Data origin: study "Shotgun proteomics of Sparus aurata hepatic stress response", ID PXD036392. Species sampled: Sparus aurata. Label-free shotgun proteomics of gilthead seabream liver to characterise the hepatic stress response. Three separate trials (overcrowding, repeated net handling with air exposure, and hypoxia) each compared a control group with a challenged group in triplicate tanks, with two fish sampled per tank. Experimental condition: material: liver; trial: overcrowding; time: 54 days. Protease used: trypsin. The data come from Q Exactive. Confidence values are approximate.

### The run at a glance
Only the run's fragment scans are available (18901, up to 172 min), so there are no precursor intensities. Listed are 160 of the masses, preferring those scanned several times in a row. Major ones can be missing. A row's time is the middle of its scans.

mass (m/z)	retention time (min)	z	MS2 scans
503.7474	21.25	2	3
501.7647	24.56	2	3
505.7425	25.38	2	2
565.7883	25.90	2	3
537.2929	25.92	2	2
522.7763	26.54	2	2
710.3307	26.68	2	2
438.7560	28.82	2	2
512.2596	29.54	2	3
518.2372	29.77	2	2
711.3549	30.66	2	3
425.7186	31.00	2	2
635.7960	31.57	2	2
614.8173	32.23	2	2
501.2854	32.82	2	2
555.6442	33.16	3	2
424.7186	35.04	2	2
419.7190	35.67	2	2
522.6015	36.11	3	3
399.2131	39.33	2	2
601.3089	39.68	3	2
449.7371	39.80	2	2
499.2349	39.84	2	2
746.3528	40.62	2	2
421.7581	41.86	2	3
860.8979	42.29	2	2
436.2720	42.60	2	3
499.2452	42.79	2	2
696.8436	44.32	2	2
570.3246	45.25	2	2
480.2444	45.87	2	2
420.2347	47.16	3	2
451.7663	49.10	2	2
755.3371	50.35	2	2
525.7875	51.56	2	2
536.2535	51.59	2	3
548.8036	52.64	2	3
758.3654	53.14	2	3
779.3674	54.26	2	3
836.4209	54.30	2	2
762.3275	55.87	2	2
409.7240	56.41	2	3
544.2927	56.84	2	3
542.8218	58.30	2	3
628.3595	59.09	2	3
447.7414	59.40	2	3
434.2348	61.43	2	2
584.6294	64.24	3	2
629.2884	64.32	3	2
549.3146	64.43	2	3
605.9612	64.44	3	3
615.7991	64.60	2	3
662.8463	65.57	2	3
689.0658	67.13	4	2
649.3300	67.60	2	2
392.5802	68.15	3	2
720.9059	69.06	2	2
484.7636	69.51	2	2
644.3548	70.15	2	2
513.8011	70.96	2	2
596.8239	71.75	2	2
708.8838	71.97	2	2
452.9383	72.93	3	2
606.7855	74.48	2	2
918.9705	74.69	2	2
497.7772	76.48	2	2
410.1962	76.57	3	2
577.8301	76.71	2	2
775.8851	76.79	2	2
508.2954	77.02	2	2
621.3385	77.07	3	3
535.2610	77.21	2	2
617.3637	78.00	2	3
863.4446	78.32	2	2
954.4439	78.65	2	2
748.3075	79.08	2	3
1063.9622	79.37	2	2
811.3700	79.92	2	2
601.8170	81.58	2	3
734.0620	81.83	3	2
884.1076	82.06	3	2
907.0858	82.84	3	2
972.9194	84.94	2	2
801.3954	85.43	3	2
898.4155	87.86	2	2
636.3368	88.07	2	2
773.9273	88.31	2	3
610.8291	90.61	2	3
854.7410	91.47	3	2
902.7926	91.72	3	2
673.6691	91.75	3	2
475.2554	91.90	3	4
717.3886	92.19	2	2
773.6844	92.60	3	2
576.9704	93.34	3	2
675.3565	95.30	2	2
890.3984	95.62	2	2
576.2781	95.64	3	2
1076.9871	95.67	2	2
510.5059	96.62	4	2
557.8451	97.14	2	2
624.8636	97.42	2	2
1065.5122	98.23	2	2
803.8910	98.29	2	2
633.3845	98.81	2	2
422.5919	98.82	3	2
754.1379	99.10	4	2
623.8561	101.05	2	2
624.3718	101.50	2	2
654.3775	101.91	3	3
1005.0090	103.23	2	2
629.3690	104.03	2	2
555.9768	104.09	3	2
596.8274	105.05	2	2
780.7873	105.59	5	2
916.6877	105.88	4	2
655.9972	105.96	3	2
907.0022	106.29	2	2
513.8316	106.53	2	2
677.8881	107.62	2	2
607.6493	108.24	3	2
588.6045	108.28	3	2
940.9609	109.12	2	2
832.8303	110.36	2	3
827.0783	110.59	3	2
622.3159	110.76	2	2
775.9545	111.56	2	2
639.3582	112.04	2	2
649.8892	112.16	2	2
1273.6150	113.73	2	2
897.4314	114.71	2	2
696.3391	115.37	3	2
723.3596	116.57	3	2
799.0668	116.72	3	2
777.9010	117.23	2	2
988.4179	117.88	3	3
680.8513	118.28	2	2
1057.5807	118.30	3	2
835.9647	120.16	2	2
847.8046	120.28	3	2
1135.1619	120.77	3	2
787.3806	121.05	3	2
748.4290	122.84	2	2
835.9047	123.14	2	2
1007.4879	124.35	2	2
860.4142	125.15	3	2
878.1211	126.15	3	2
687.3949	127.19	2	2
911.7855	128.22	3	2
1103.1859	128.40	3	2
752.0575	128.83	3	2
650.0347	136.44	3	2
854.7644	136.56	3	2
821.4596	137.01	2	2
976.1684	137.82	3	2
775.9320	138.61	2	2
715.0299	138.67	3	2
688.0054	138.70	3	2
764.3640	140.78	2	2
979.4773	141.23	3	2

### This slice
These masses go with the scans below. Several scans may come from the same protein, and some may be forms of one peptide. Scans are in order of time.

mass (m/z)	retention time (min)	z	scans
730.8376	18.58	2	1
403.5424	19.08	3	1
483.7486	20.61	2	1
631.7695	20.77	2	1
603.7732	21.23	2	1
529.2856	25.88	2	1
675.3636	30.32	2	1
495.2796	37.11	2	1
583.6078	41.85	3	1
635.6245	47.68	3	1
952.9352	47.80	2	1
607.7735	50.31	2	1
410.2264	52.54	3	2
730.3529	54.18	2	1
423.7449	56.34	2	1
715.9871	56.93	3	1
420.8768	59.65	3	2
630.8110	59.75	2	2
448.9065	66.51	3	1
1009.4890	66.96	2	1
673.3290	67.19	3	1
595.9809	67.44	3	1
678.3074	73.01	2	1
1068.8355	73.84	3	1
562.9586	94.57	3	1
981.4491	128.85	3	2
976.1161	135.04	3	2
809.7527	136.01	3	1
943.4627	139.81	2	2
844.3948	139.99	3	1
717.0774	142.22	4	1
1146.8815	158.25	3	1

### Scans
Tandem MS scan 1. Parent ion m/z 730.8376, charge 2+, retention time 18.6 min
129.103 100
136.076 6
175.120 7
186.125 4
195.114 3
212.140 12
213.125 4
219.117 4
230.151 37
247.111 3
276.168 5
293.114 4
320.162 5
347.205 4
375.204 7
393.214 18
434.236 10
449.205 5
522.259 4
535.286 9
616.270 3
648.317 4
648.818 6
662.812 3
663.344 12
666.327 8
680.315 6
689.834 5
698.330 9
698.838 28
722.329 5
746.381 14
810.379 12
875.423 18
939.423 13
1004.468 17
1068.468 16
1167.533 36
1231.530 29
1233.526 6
Annotation:
175.120 → y1 +R
276.168 → y2 +T
347.205 → y3 +A
434.236 → y4 +S
535.286 → y5 +T
663.344 → y6 +Q
810.379 → y7 +M[Oxidation]
939.423 → y8 +E
1068.468 → y9 +E
1231.530 → y10 +Y
616.270 → y10++
680.315 → y11++ +K
230.151 → b2 +TK
393.214 → b3 +Y
522.259 → b4 +E
746.381 → y7-CH4SO
875.423 → y8-CH4SO
1004.468 → y9-CH4SO
1167.533 → y10-CH4SO
648.317 → y11-CH4SO++
212.140 → b2-H2O
213.125 → b2-NH3
375.204 → b3-H2O
698.838 → parent-CH4SO++
722.329 → parent-NH3++
293.114 → int(YE)
136.076 → Imm-Y
648.818 → y11-CH4SO++ isotope
Sequences that fit:
- TKYEEM[Oxidation]QTSATR (near certain)
From: Cytoskeletal type II keratin 8 (A0A1S6JYS2)

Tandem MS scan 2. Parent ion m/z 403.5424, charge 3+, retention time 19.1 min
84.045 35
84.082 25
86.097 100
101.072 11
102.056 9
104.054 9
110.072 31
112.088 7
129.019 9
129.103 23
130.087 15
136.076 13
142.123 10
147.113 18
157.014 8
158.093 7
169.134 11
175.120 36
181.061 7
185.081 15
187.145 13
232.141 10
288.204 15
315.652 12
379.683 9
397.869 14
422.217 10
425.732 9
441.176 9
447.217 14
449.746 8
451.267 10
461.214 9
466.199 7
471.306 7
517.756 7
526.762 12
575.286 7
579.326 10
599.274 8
Annotation:
175.120 → y1 +R
288.204 → y2 +I
451.267 → y3 +Y
579.326 → y4 +Q
425.732 → y6++ +RD
526.762 → y8++ +SD
315.652 → b5++
379.683 → b6++ +Q
461.214 → b7++ +Y
517.756 → b8++ +I
158.093 → y1-NH3
397.869 → parent-NH3+++
84.045 → Imm-Q-NH3
86.097 → Imm-L/I
101.072 → Imm-Q
112.088 → Imm-R-NH3
136.076 → Imm-Y
Sequences that fit:
- RSDRDQYIR (near certain)
From: Metalloendopeptidase (LOC115586111, A0A671X9Q6)

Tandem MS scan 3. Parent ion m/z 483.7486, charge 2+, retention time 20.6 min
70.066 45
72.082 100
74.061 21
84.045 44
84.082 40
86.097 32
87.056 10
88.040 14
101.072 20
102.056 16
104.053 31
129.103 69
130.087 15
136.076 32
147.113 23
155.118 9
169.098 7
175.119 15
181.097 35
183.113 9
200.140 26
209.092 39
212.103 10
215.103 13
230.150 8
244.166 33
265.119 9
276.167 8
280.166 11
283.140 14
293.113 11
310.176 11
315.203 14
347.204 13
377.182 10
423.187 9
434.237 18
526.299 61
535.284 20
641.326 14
Annotation:
147.113 → y1 +K
244.166 → y2 +P
315.203 → y3 +A
526.299 → y5 +PN
641.326 → y6 +D
129.103 → y1-H2O
130.087 → y1-NH3
209.092 → b2-H2O
423.187 → b4-H2O
102.056 → a1
283.140 → int(PNA)
70.066 → Imm-P
72.082 → Imm-V
84.045 → Imm-E-H2O
84.082 → Imm-K-NH3
87.056 → Imm-N
88.040 → Imm-D
Sequences that fit:
- EPVDPNAPK (near certain)
From: Vigilin (HDLBP, A0A671VJ82)

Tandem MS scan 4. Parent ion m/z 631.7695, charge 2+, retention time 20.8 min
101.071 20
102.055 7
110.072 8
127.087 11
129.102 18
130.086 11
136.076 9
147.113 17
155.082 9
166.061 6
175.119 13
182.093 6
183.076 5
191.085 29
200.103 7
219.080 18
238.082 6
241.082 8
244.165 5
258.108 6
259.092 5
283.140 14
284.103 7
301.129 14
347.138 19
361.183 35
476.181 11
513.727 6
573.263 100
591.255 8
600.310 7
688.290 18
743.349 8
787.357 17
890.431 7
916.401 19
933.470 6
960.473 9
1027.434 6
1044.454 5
Annotation:
175.119 → y1 +R
361.183 → y3 +GE
573.263 → y5 +PD
688.290 → y6 +D
787.357 → y7 +V
916.401 → y8 +E
1044.454 → y9 +Q
219.080 → b2 +M[Oxidation]A
347.138 → b3 +Q
476.181 → b4 +E
1027.434 → y9-NH3
513.727 → y9-H2O++
155.082 → b2-CH4SO
283.140 → b3-CH4SO
191.085 → a2
200.103 → int(AQ)
258.108 → int(QE)
101.071 → Imm-Q
102.055 → Imm-E
Sequences that fit:
- M[Oxidation]AQEVDPDGER (near certain)
From: Interferon-induced GTP-binding protein Mx (Mx1, D9I8B4)

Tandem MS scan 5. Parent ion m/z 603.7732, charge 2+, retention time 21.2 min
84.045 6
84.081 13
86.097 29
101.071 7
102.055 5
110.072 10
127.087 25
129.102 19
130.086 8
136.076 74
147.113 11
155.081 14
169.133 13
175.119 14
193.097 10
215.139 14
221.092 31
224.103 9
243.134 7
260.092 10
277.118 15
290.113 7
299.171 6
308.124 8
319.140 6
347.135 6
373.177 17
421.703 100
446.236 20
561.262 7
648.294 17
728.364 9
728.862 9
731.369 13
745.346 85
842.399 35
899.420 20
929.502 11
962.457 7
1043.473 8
Annotation:
175.119 → y1 +R
446.236 → y4 +AAE
561.262 → y5 +D
648.294 → y6 +S
745.346 → y7 +P
373.177 → y7++
842.399 → y8 +P
421.703 → y8++
899.420 → y9 +G
1043.473 → y11 +GS
221.092 → b2 +YG
308.124 → b3 +S
290.113 → b3-H2O
347.135 → b4-H2O
193.097 → a2
127.087 → int(GP-CO)
155.081 → int(GP)
84.045 → Imm-E-H2O
102.055 → Imm-E
136.076 → Imm-Y
Sequences that fit:
- YGSGPPSDAAER (near certain)
From: Interferon-induced GTP-binding protein Mx (Mx1, D9I8B4)

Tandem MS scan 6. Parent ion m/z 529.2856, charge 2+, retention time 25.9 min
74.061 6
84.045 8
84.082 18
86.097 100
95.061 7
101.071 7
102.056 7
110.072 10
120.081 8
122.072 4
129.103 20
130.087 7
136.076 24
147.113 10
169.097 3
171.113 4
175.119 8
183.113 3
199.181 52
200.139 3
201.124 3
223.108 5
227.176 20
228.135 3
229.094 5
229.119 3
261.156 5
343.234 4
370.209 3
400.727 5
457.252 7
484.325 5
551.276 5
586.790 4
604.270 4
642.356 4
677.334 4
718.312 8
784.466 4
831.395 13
Annotation:
147.113 → y1 +K
261.156 → y2 +N
604.270 → y5 +NND
718.312 → y6 +N
831.395 → y7 +I
227.176 → b2 +LI
129.103 → y1-H2O
130.087 → y1-NH3
199.181 → a2
200.139 → int(IN-CO)
228.135 → int(IN)
229.094 → int(NN)
84.082 → Imm-K-NH3
86.097 → Imm-L/I
Sequences that fit:
- LIINNNDNK (near certain)
From: Coatomer subunit delta (ARCN1, A0A671UKN7)

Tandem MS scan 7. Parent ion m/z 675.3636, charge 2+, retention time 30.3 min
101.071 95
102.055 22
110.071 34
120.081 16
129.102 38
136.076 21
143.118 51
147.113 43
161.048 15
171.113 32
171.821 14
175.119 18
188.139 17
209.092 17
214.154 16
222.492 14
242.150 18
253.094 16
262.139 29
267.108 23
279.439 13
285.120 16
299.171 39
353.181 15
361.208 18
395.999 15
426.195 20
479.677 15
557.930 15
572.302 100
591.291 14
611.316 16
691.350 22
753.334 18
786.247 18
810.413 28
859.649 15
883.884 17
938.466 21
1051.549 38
Annotation:
147.113 → y1 +K
262.139 → y2 +D
361.208 → y3 +V
572.302 → y5 +PN
810.413 → y7 +TH
938.466 → y8 +Q
1051.549 → y9 +L
171.113 → b2 +GL
299.171 → b3 +Q
129.102 → y1-H2O
691.350 → y6-H2O
143.118 → a2
214.154 → int(LQ-CO)
242.150 → int(LQ)
426.195 → int(PNVD)
101.071 → Imm-Q
110.071 → Imm-H
Sequences that fit:
- GLQLQTHPNVDK (near certain)
From: Coatomer subunit delta (ARCN1, A0A671UKN7)

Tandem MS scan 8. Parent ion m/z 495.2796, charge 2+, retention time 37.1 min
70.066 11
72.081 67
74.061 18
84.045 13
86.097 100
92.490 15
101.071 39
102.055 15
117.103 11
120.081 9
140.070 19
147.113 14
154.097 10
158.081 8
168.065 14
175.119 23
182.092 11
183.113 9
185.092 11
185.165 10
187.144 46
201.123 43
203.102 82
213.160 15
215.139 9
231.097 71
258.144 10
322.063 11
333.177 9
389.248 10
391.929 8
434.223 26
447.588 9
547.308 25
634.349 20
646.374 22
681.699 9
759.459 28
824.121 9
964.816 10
Annotation:
147.113 → y1 +K
333.177 → y3 +GE
434.223 → y4 +T
547.308 → y5 +I
646.374 → y6 +V
759.459 → y7 +I
231.097 → b2 +TE
258.144 → y2-H2O
74.061 → a1
203.102 → a2
185.165 → int(IV-CO)
187.144 → int(IT-CO)
213.160 → int(IV)
215.139 → int(IT)
72.081 → Imm-V
84.045 → Imm-E-H2O
86.097 → Imm-L/I
102.055 → Imm-E
Sequences that fit:
- TEIVITGEK (near certain)
From: Vigilin (HDLBP, A0A671VJ82)

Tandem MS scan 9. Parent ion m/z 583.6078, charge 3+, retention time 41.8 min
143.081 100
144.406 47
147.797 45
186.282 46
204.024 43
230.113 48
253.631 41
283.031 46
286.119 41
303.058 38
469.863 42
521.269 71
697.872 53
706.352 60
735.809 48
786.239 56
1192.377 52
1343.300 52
Annotation:
521.269 → y4
706.352 → y6 +NA
143.081 → b2 +AA
230.113 → b3 +S
Sequences that fit:
- AASPEGTQETANAWTSK (very likely)
From: Vigilin (HDLBP, A0A671VJ82)

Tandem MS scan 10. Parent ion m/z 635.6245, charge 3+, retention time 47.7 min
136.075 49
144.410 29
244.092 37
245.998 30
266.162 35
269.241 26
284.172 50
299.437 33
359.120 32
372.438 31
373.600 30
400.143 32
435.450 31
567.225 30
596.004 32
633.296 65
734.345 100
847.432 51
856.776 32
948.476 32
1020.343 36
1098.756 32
Annotation:
284.172 → y2 +HK
633.296 → y5 +GYE
734.345 → y6 +T
847.432 → y7 +I
948.476 → y8 +T
359.120 → b3 +NDE
266.162 → y2-H2O
244.092 → int(EN)
136.075 → Imm-Y
Sequences that fit:
- NDENQDQITITGYEHK (very likely)
From: Vigilin (HDLBP, A0A671VJ82)

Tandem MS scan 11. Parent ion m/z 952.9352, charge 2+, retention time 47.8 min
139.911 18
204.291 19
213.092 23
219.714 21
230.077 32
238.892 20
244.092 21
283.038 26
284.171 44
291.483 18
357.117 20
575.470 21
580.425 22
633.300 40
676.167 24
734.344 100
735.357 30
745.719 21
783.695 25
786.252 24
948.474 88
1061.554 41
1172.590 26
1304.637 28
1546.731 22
Same neutral mass as scan 10, at another charge and at about the same time. Shared peaks include that scan's y2, y5, y6 and y8.
Annotation:
284.171 → y2 +HK
633.300 → y5 +GYE
734.344 → y6 +T
948.474 → y8 +TI
1061.554 → y9 +I
1304.637 → y11 +DQ
1546.731 → y13 +NQ
230.077 → b2 +ND
1172.590 → y10-NH3
244.092 → int(EN)
Sequences that fit:
- NDENQDQITITGYEHK (near certain)
From: Vigilin (HDLBP, A0A671VJ82)

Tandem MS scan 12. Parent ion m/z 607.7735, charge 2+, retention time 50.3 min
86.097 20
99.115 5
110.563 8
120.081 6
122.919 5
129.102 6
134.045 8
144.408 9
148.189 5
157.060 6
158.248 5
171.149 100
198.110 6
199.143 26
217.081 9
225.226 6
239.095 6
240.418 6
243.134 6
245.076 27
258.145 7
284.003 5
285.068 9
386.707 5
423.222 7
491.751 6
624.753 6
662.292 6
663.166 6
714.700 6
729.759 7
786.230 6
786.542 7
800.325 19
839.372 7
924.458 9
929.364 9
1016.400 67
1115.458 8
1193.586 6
Annotation:
134.045 → y1 +D
285.068 → y2 +E[Cation:Na]
800.325 → y7
929.364 → y8 +E
1016.400 → y9 +S
1115.458 → y10 +V
199.143 → b2 +VV
171.149 → a2
217.081 → int(SE)
86.097 → Imm-L/I
Sequences that fit:
- VVSESSEVIED with a sodium ion in place of a proton (+21.982 Da); the site is not settled (very likely)
From: Cytoskeletal type II keratin 8 (A0A1S6JYS2)

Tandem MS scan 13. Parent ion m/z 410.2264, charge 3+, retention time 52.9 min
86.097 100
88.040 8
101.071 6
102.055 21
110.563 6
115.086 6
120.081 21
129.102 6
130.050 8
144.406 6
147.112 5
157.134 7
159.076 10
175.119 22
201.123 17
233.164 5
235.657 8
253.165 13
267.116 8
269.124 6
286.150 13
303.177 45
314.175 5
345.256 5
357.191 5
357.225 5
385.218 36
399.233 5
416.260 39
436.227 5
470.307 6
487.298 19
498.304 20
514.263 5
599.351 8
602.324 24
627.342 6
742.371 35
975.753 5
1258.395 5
Annotation:
175.119 → y1 +R
303.177 → y2 +Q
416.260 → y3 +L
487.298 → y4 +A
602.324 → y5 +D
385.218 → b3 +IRD
498.304 → b4 +L
627.342 → b5 +E
314.175 → b5++
742.371 → b6 +D
286.150 → y2-NH3
399.233 → y3-NH3
253.165 → b2-NH3
357.225 → a3
470.307 → a4
599.351 → a5
514.263 → int(RDLE)
86.097 → Imm-L/I
88.040 → Imm-D
101.071 → Imm-Q
102.055 → Imm-E
Sequences that fit:
- IRDLEDALQR (near certain)
From: Cytoskeletal type II keratin 8 (A0A1S6JYS2)

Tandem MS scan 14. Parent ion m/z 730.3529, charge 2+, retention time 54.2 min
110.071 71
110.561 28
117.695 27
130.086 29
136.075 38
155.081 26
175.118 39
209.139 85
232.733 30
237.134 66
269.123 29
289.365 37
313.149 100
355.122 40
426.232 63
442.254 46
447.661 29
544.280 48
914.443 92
Annotation: no ion series assigned
Sequences that fit: none found

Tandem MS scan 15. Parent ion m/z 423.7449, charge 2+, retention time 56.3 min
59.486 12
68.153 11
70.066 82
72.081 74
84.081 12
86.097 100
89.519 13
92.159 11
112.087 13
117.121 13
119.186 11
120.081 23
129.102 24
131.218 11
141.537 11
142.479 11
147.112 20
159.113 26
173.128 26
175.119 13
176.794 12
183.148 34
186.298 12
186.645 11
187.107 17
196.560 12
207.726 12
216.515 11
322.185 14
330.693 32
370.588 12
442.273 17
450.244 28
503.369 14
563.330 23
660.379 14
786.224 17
Annotation:
175.119 → y1 +R
322.185 → y2 +F
450.244 → y3 +Q
563.330 → y4 +L
660.379 → y5 +P
330.693 → y5++
187.107 → b2 +VS
159.113 → a2
70.066 → Imm-P
72.081 → Imm-V
86.097 → Imm-L/I
112.087 → Imm-R-NH3
120.081 → Imm-F
Sequences that fit:
- VSPLQFR (near certain)
From: Coatomer subunit alpha (COPA, A0A671W9R9)

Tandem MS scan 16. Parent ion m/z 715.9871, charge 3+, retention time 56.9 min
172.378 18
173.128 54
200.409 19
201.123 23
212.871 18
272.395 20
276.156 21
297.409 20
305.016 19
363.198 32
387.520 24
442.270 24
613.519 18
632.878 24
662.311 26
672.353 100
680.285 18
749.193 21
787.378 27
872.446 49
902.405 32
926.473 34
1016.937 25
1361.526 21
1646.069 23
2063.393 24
Annotation:
276.156 → y2 +EK
672.353 → y6
787.378 → y7 +D
902.405 → y8 +D
1016.937 → y17++
201.123 → b2 +IS
680.285 → b11++
173.128 → a2
Sequences that fit:
- ISYQDHEEELDDPAEVEK (very likely)
From: a variant or close relative of Interferon-induced GTP-binding protein Mx (Mx1, D9I8B4)

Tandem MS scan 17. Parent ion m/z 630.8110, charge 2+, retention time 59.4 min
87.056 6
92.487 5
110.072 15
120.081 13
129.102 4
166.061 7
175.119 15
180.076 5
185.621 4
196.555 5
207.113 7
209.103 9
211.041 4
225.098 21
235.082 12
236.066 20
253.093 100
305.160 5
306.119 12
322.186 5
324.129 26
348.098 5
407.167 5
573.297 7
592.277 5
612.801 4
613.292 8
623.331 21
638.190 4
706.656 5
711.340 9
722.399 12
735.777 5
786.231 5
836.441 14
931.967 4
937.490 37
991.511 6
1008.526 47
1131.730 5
Annotation:
175.119 → y1 +R
322.186 → y2 +F
623.331 → y5 +GIM
722.399 → y6 +V
836.441 → y7 +N
937.490 → y8 +T
1008.526 → y9 +A
573.297 → y10++ +H
253.093 → b2 +DH
324.129 → b3 +A
305.160 → y2-NH3
235.082 → b2-H2O
306.119 → b3-H2O
407.167 → b4-H2O
225.098 → a2
209.103 → int(HA)
87.056 → Imm-N
110.072 → Imm-H
120.081 → Imm-F
Sequences that fit:
- DHATNVGIMFR (near certain)
From: Fumarylacetoacetase (FAH, A0A671THB9)

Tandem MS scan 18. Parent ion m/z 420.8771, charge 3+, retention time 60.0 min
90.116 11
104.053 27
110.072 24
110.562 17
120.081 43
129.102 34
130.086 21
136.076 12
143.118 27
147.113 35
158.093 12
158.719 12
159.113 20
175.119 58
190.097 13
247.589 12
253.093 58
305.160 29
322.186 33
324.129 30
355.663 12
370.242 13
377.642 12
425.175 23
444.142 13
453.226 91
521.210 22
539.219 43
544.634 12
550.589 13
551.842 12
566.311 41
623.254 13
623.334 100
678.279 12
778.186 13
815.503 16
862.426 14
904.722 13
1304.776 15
The same neutral mass as scan 17, at another charge. The peaks in common include scan 17's b2, b3, y1, y2 and y5.
Annotation:
175.119 → y1 +R
322.186 → y2 +F
453.226 → y3 +M
566.311 → y4 +I
623.334 → y5 +G
253.093 → b2 +DH
324.129 → b3 +A
425.175 → b4 +T
539.219 → b5 +N
158.093 → y1-NH3
305.160 → y2-NH3
521.210 → b5-H2O
678.279 → b7-NH3
104.053 → Imm-M
110.072 → Imm-H
120.081 → Imm-F
Sequences that fit:
- DHATNVGIMFR (near certain)
From: Fumarylacetoacetase (FAH, A0A671THB9)

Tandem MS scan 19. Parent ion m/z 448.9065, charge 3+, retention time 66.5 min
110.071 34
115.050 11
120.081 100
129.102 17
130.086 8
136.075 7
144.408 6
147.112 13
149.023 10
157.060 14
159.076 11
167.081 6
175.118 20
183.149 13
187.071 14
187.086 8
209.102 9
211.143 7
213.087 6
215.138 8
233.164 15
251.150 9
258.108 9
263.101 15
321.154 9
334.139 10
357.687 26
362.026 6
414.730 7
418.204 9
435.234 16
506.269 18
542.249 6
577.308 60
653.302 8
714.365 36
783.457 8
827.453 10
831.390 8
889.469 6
Annotation:
175.118 → y1 +R
435.234 → y3 +PY
506.269 → y4 +A
577.308 → y5 +A
714.365 → y6 +H
357.687 → y6++
827.453 → y7 +L
321.154 → y2-NH3
418.204 → y3-NH3
233.164 → a2
159.076 → int(DA-CO)
187.071 → int(DA)
209.102 → int(HA)
251.150 → int(LH)
258.108 → int(DAA)
263.101 → int(FD)
334.139 → int(FDA)
110.071 → Imm-H
120.081 → Imm-F
136.075 → Imm-Y
Sequences that fit:
- IFDAALHAAPYR (near certain)
From: Glycolipid transfer protein b (LOC115592749, A0A671XTK3)

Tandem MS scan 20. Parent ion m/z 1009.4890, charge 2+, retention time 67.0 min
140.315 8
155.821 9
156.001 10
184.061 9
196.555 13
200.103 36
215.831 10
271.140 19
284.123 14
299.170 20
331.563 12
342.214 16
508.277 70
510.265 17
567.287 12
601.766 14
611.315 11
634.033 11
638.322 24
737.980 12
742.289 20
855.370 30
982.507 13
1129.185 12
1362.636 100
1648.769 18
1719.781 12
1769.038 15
Annotation:
508.277 → y4
1362.636 → y12
1648.769 → y16
200.103 → b3 +GAA
299.170 → b4 +V
510.265 → b7-H2O
567.287 → b8-H2O
638.322 → b9-H2O
284.123 → int(PGE)
Sequences that fit:
- GAAVAGTGAPGEEEEALPTYK (very likely)
From: Vigilin (HDLBP, A0A671VJ82)

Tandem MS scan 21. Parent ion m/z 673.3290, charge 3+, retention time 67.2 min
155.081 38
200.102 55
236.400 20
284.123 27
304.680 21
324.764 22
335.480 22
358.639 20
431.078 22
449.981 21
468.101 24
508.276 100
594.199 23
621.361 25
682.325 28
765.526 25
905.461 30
Annotation:
508.276 → y4
621.361 → y5 +L
200.102 → b3 +GAA
284.123 → int(PGE)
Sequences that fit:
- GAAVAGTGAPGEEEEALPTYK (toss-up)
From: Vigilin (HDLBP, A0A671VJ82), if the peptide is right

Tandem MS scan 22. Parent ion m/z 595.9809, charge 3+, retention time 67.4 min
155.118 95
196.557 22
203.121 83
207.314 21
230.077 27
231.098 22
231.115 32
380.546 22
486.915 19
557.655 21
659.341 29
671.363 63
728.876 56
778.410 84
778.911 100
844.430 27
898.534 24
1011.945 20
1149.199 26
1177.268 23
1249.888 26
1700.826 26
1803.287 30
Annotation:
659.341 → y6
671.363 → y12++
728.876 → y13++ +D
778.410 → y14++ +V
231.115 → b2 +VM
203.121 → a2
778.911 → y14++ isotope
Sequences that fit:
- VMVDNLALRDGQEGIR (very likely)
From: Enoyl-CoA hydratase domain-containing protein 3, mitochondrial (ECHDC3, A0A671XYS3)

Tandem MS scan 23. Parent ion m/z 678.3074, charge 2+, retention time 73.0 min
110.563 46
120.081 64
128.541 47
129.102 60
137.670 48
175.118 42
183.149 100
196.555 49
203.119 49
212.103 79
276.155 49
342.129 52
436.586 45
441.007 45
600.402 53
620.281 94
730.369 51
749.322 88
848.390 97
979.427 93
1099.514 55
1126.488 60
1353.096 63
Annotation:
175.118 → y1 +R
620.281 → y5
749.322 → y6 +E
848.390 → y7 +V
979.427 → y8 +M
1126.488 → y9 +F
212.103 → b3-H2O
120.081 → Imm-F
Sequences that fit:
- ASAFMVEGC[Carbamidomethyl]IDR (near certain)
From: Tetraspanin (tspan34a, A0A671U1Z1)

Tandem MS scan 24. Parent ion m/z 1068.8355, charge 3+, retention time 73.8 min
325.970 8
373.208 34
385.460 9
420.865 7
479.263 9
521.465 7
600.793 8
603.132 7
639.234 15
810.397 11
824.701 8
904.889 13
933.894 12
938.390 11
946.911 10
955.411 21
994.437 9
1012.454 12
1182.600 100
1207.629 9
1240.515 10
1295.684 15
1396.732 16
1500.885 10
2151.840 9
Annotation:
373.208 → y3 +PEK
1182.600 → y11
1295.684 → y12 +I
1396.732 → y13 +T
639.234 → b6
938.390 → b9 +ADL
1240.515 → b12 +TNS
904.889 → b18++
955.411 → b19++ +T
479.263 → int(PGPQV)
Sequences that fit:
- [Acetyl]-ADDASHADLTNSVSGSTHTIPGPQVETTPEK (toss-up)
From: Caveolae associated protein 2a (CAVIN2, A0A671W2Q9), if the peptide is right

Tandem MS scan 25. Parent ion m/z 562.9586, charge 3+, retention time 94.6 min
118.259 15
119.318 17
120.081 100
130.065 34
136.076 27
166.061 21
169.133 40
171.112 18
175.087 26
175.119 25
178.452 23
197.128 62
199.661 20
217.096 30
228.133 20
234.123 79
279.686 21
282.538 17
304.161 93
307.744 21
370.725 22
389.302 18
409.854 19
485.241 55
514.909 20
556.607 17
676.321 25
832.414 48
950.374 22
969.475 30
Annotation:
175.119 → y1 +R
304.161 → y2 +E
676.321 → y6
832.414 → y8 +GV
969.475 → y9 +H
485.241 → y9++
234.123 → a2
169.133 → int(PV-CO)
197.128 → int(PV)
120.081 → Imm-F
Sequences that fit:
- NFPVIFHGVTGVDER (very likely)
From: RNA helicase (MOV10, A0A671X2L5)

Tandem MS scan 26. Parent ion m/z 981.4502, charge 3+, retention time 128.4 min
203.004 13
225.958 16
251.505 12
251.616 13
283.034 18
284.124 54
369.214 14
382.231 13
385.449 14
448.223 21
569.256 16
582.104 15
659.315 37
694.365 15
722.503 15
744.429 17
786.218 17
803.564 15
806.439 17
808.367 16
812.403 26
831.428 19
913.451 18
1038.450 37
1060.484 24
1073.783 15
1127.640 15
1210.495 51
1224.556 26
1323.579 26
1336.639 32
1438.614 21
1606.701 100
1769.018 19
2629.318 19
Annotation:
659.315 → y5
1038.450 → y8 +YTD
1210.495 → y10 +GD
1323.579 → y11 +I
1438.614 → y12 +D
1606.701 → y14 +PA
812.403 → b8
913.451 → b9 +T
1060.484 → b10 +M[Oxidation]
1336.639 → b12 +YL
448.223 → b9-H2O++
284.124 → int(PAD)
569.256 → int(PADIGD)
Sequences that fit:
- AFVHQSAATM[Oxidation]YLPADIGDYTDFYSSR (very likely)
From: Fumarylacetoacetase (FAH, A0A671THB9)

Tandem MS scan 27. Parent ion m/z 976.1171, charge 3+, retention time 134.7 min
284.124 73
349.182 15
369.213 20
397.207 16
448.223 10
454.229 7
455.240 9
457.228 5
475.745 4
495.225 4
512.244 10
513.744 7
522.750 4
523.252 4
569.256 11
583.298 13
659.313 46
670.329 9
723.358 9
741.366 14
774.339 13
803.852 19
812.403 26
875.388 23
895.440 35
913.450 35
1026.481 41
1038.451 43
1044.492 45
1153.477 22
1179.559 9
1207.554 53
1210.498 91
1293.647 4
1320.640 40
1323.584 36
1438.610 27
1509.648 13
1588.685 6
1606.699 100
Compared with scan 26, the neutral mass is about 16.00 Da lighter. Shared peaks include that scan's b8, b9, y5, y8, y10, y11, y12 and y14. Moved by the same mass: that scan's b10 to 1044.492, b12 to 1320.640.
Annotation:
349.182 → y3 +SSR
512.244 → y4 +Y
659.313 → y5 +F
774.339 → y6 +D
875.388 → y7 +T
1038.451 → y8 +Y
1153.477 → y9 +D
1210.498 → y10 +G
1323.584 → y11 +I
1438.610 → y12 +D
1509.648 → y13 +A
1606.699 → y14 +P
803.852 → y14++
455.240 → b4
583.298 → b5 +Q
670.329 → b6 +S
741.366 → b7 +A
812.403 → b8 +A
913.450 → b9 +T
457.228 → b9++
1044.492 → b10 +M
522.750 → b10++
1207.554 → b11 +Y
1320.640 → b12 +L
1026.481 → b19++
1588.685 → y14-H2O
723.358 → b7-H2O
895.440 → b9-H2O
448.223 → b9-H2O++
513.744 → b10-H2O++
1179.559 → a11
284.124 → int(PAD)
397.207 → int(LPAD)
454.229 → int(PADIG)
569.256 → int(PADIGD)
523.252 → b10++ isotope
Sequences that fit:
- AFVHQSAATMYLPADIGDYTDFYSSR (near certain)
From: Fumarylacetoacetase (FAH, A0A671THB9)

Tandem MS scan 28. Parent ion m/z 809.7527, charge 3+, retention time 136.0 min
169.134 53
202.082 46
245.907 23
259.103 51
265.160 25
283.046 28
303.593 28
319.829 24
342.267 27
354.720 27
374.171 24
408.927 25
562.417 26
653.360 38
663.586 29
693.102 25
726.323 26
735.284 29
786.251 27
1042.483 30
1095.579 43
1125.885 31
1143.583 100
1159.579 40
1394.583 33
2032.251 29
Annotation:
1159.579 → y10
202.082 → b2 +NS
259.103 → b3 +G
1042.483 → b12
1095.579 → y10-CH4SO
Sequences that fit:
- NSGMPSGAVAVAILPVTLDTPM[Oxidation]NR (toss-up)
- NSGM[Oxidation]PSGAVAVAILPVTLDTPMNR (long shot)
The fragments leave the site open.
From: Dihydropteridine reductase (QDPR, A0A671W1N9), if the peptide is right

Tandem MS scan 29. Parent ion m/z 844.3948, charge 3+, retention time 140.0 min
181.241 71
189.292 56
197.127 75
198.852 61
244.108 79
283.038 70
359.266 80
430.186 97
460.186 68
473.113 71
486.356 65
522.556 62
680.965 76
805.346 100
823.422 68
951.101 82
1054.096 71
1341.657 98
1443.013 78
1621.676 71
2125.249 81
Annotation:
359.266 → y3 +IVK
1341.657 → y12
244.108 → b2 +GW
430.186 → b3 +W
460.186 → int(AC[Carbamidomethyl]ID)
Sequences that fit:
- GWWVAC[Carbamidomethyl]IDMAPNDEANENVIVK (toss-up)
From: Dihydropteridine reductase (QDPR, A0A671W1N9), if the peptide is right

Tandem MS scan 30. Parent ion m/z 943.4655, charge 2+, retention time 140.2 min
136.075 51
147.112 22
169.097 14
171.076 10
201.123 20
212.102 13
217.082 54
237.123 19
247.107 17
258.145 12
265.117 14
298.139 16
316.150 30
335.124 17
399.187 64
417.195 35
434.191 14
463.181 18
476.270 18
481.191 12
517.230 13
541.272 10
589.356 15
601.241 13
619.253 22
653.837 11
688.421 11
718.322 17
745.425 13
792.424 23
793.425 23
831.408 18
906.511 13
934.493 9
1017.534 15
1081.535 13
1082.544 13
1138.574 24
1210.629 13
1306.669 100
Annotation:
147.112 → y1 +K
476.270 → y4 +SIE
589.356 → y5 +I
688.421 → y6 +V
934.493 → y8 +MD
1138.574 → y10 +GF
1306.669 → y12 +PA
653.837 → y12++
217.082 → b2 +TD
316.150 → b3 +V
417.195 → b4 +T
258.145 → y2-H2O
298.139 → b3-H2O
399.187 → b4-H2O
169.097 → int(PA)
201.123 → int(VT)
237.123 → int(TY-CO)
247.107 → int(TY-H2O)
265.117 → int(TY)
619.253 → int(PAGFMD)
136.075 → Imm-Y
Sequences that fit:
- TDVTYPAGFMDVISIEK (near certain)
From: 40S ribosomal protein S4 (RPS4Y2, A0A671VF40)

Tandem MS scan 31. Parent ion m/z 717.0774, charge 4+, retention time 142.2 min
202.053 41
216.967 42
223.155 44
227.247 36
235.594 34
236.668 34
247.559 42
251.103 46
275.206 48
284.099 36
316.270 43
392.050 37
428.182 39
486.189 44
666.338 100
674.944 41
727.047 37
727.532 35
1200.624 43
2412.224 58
Annotation:
275.206 → y2 +KK
666.338 → b6
223.155 → a2
Sequences that fit:
- HILGMNVADYMSYLMEEDEDAYKK (toss-up)
From: Large ribosomal subunit protein uL18 (RPL5, A0A671XQT6), if the peptide is right

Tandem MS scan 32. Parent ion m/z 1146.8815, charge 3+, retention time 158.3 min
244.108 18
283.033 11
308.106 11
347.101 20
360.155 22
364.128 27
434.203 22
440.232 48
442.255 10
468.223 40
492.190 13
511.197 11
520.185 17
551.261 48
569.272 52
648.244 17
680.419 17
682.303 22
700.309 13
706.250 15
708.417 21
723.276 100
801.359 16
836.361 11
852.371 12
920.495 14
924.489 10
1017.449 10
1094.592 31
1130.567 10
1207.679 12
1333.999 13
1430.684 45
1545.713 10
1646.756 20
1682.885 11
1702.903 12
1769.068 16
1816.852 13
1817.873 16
Annotation: no ion series assigned
Sequences that fit: unassigned

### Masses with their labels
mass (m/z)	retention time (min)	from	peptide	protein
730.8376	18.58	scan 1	TKYEEM[Oxidation]QTSATR	Cytoskeletal type II keratin 8 (A0A1S6JYS2)
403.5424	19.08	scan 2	RSDRDQYIR	Metalloendopeptidase (A0A671X9Q6)
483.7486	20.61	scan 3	EPVDPNAPK	HDLBP
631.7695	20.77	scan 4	M[Oxidation]AQEVDPDGER	Mx1
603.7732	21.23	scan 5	YGSGPPSDAAER	Mx1
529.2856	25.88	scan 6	LIINNNDNK	ARCN1
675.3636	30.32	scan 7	GLQLQTHPNVDK	ARCN1
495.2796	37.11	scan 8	TEIVITGEK	HDLBP
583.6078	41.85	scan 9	AASPEGTQETANAWTSK	HDLBP
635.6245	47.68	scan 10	NDENQDQITITGYEHK	HDLBP
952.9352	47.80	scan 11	NDENQDQITITGYEHK	HDLBP
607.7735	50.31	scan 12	VVSESSEVIED and a sodium ion in place of a proton (+21.982 Da), position not fixed by the fragments	Cytoskeletal type II keratin 8 (A0A1S6JYS2)
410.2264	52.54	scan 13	IRDLEDALQR	Cytoskeletal type II keratin 8 (A0A1S6JYS2)
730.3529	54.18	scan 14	unassigned	-
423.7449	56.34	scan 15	VSPLQFR	COPA
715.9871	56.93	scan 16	ISYQDHEEELDDPAEVEK	a variant or close relative of Mx1
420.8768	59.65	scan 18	DHATNVGIMFR	FAH
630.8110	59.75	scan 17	DHATNVGIMFR	FAH
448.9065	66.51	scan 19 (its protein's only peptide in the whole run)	IFDAALHAAPYR	Glycolipid transfer protein b (A0A671XTK3) (rests on one peptide)
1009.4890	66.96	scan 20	GAAVAGTGAPGEEEEALPTYK	HDLBP
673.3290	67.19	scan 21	GAAVAGTGAPGEEEEALPTYK (uncertain)	HDLBP, if the peptide is right
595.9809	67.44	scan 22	VMVDNLALRDGQEGIR	ECHDC3
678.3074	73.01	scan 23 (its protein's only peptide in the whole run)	ASAFMVEGC[Carbamidomethyl]IDR	tspan34a (rests on one peptide)
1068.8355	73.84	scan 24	[Acetyl]-ADDASHADLTNSVSGSTHTIPGPQVETTPEK (uncertain)	CAVIN2, if the peptide is right
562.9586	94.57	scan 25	NFPVIFHGVTGVDER	MOV10
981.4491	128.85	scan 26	AFVHQSAATM[Oxidation]YLPADIGDYTDFYSSR	FAH
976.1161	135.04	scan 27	AFVHQSAATMYLPADIGDYTDFYSSR	FAH
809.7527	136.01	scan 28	NSGMPSGAVAVAILPVTLDTPM[Oxidation]NR (uncertain)	QDPR, if the peptide is right
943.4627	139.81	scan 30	TDVTYPAGFMDVISIEK	RPS4Y2
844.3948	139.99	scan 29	GWWVAC[Carbamidomethyl]IDMAPNDEANENVIVK (uncertain)	QDPR, if the peptide is right
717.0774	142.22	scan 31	HILGMNVADYMSYLMEEDEDAYKK (uncertain)	RPL5, if the peptide is right
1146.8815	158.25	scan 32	unassigned	-

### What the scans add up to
- Scans 1, 12 and 13: 3 peptides of Cytoskeletal type II keratin 8 (A0A1S6JYS2). These scans cover residues 314-325, 383-392 and 530-540 of its 540 residues.
- Scans 3, 8, 9, 10, 11 and 20: 5 peptides of Vigilin (HDLBP, A0A671VJ82). These scans cover residues 25-45, 55-71, 270-278, 941-949 and 1095-1110 of its 1274 residues. Scan 21 may belong here too.
- Scans 4, 5 and 16: 3 peptides of Interferon-induced GTP-binding protein Mx (Mx1, D9I8B4) or of its close relatives.
- Scans 6 and 7: 2 peptides of Coatomer subunit delta (ARCN1, A0A671UKN7). These scans cover residues 326-346 of its 522 residues.
- Scans 17, 18, 26 and 27: 2 peptides of Fumarylacetoacetase (FAH, A0A671THB9). These scans cover residues 106-142 of its 418 residues.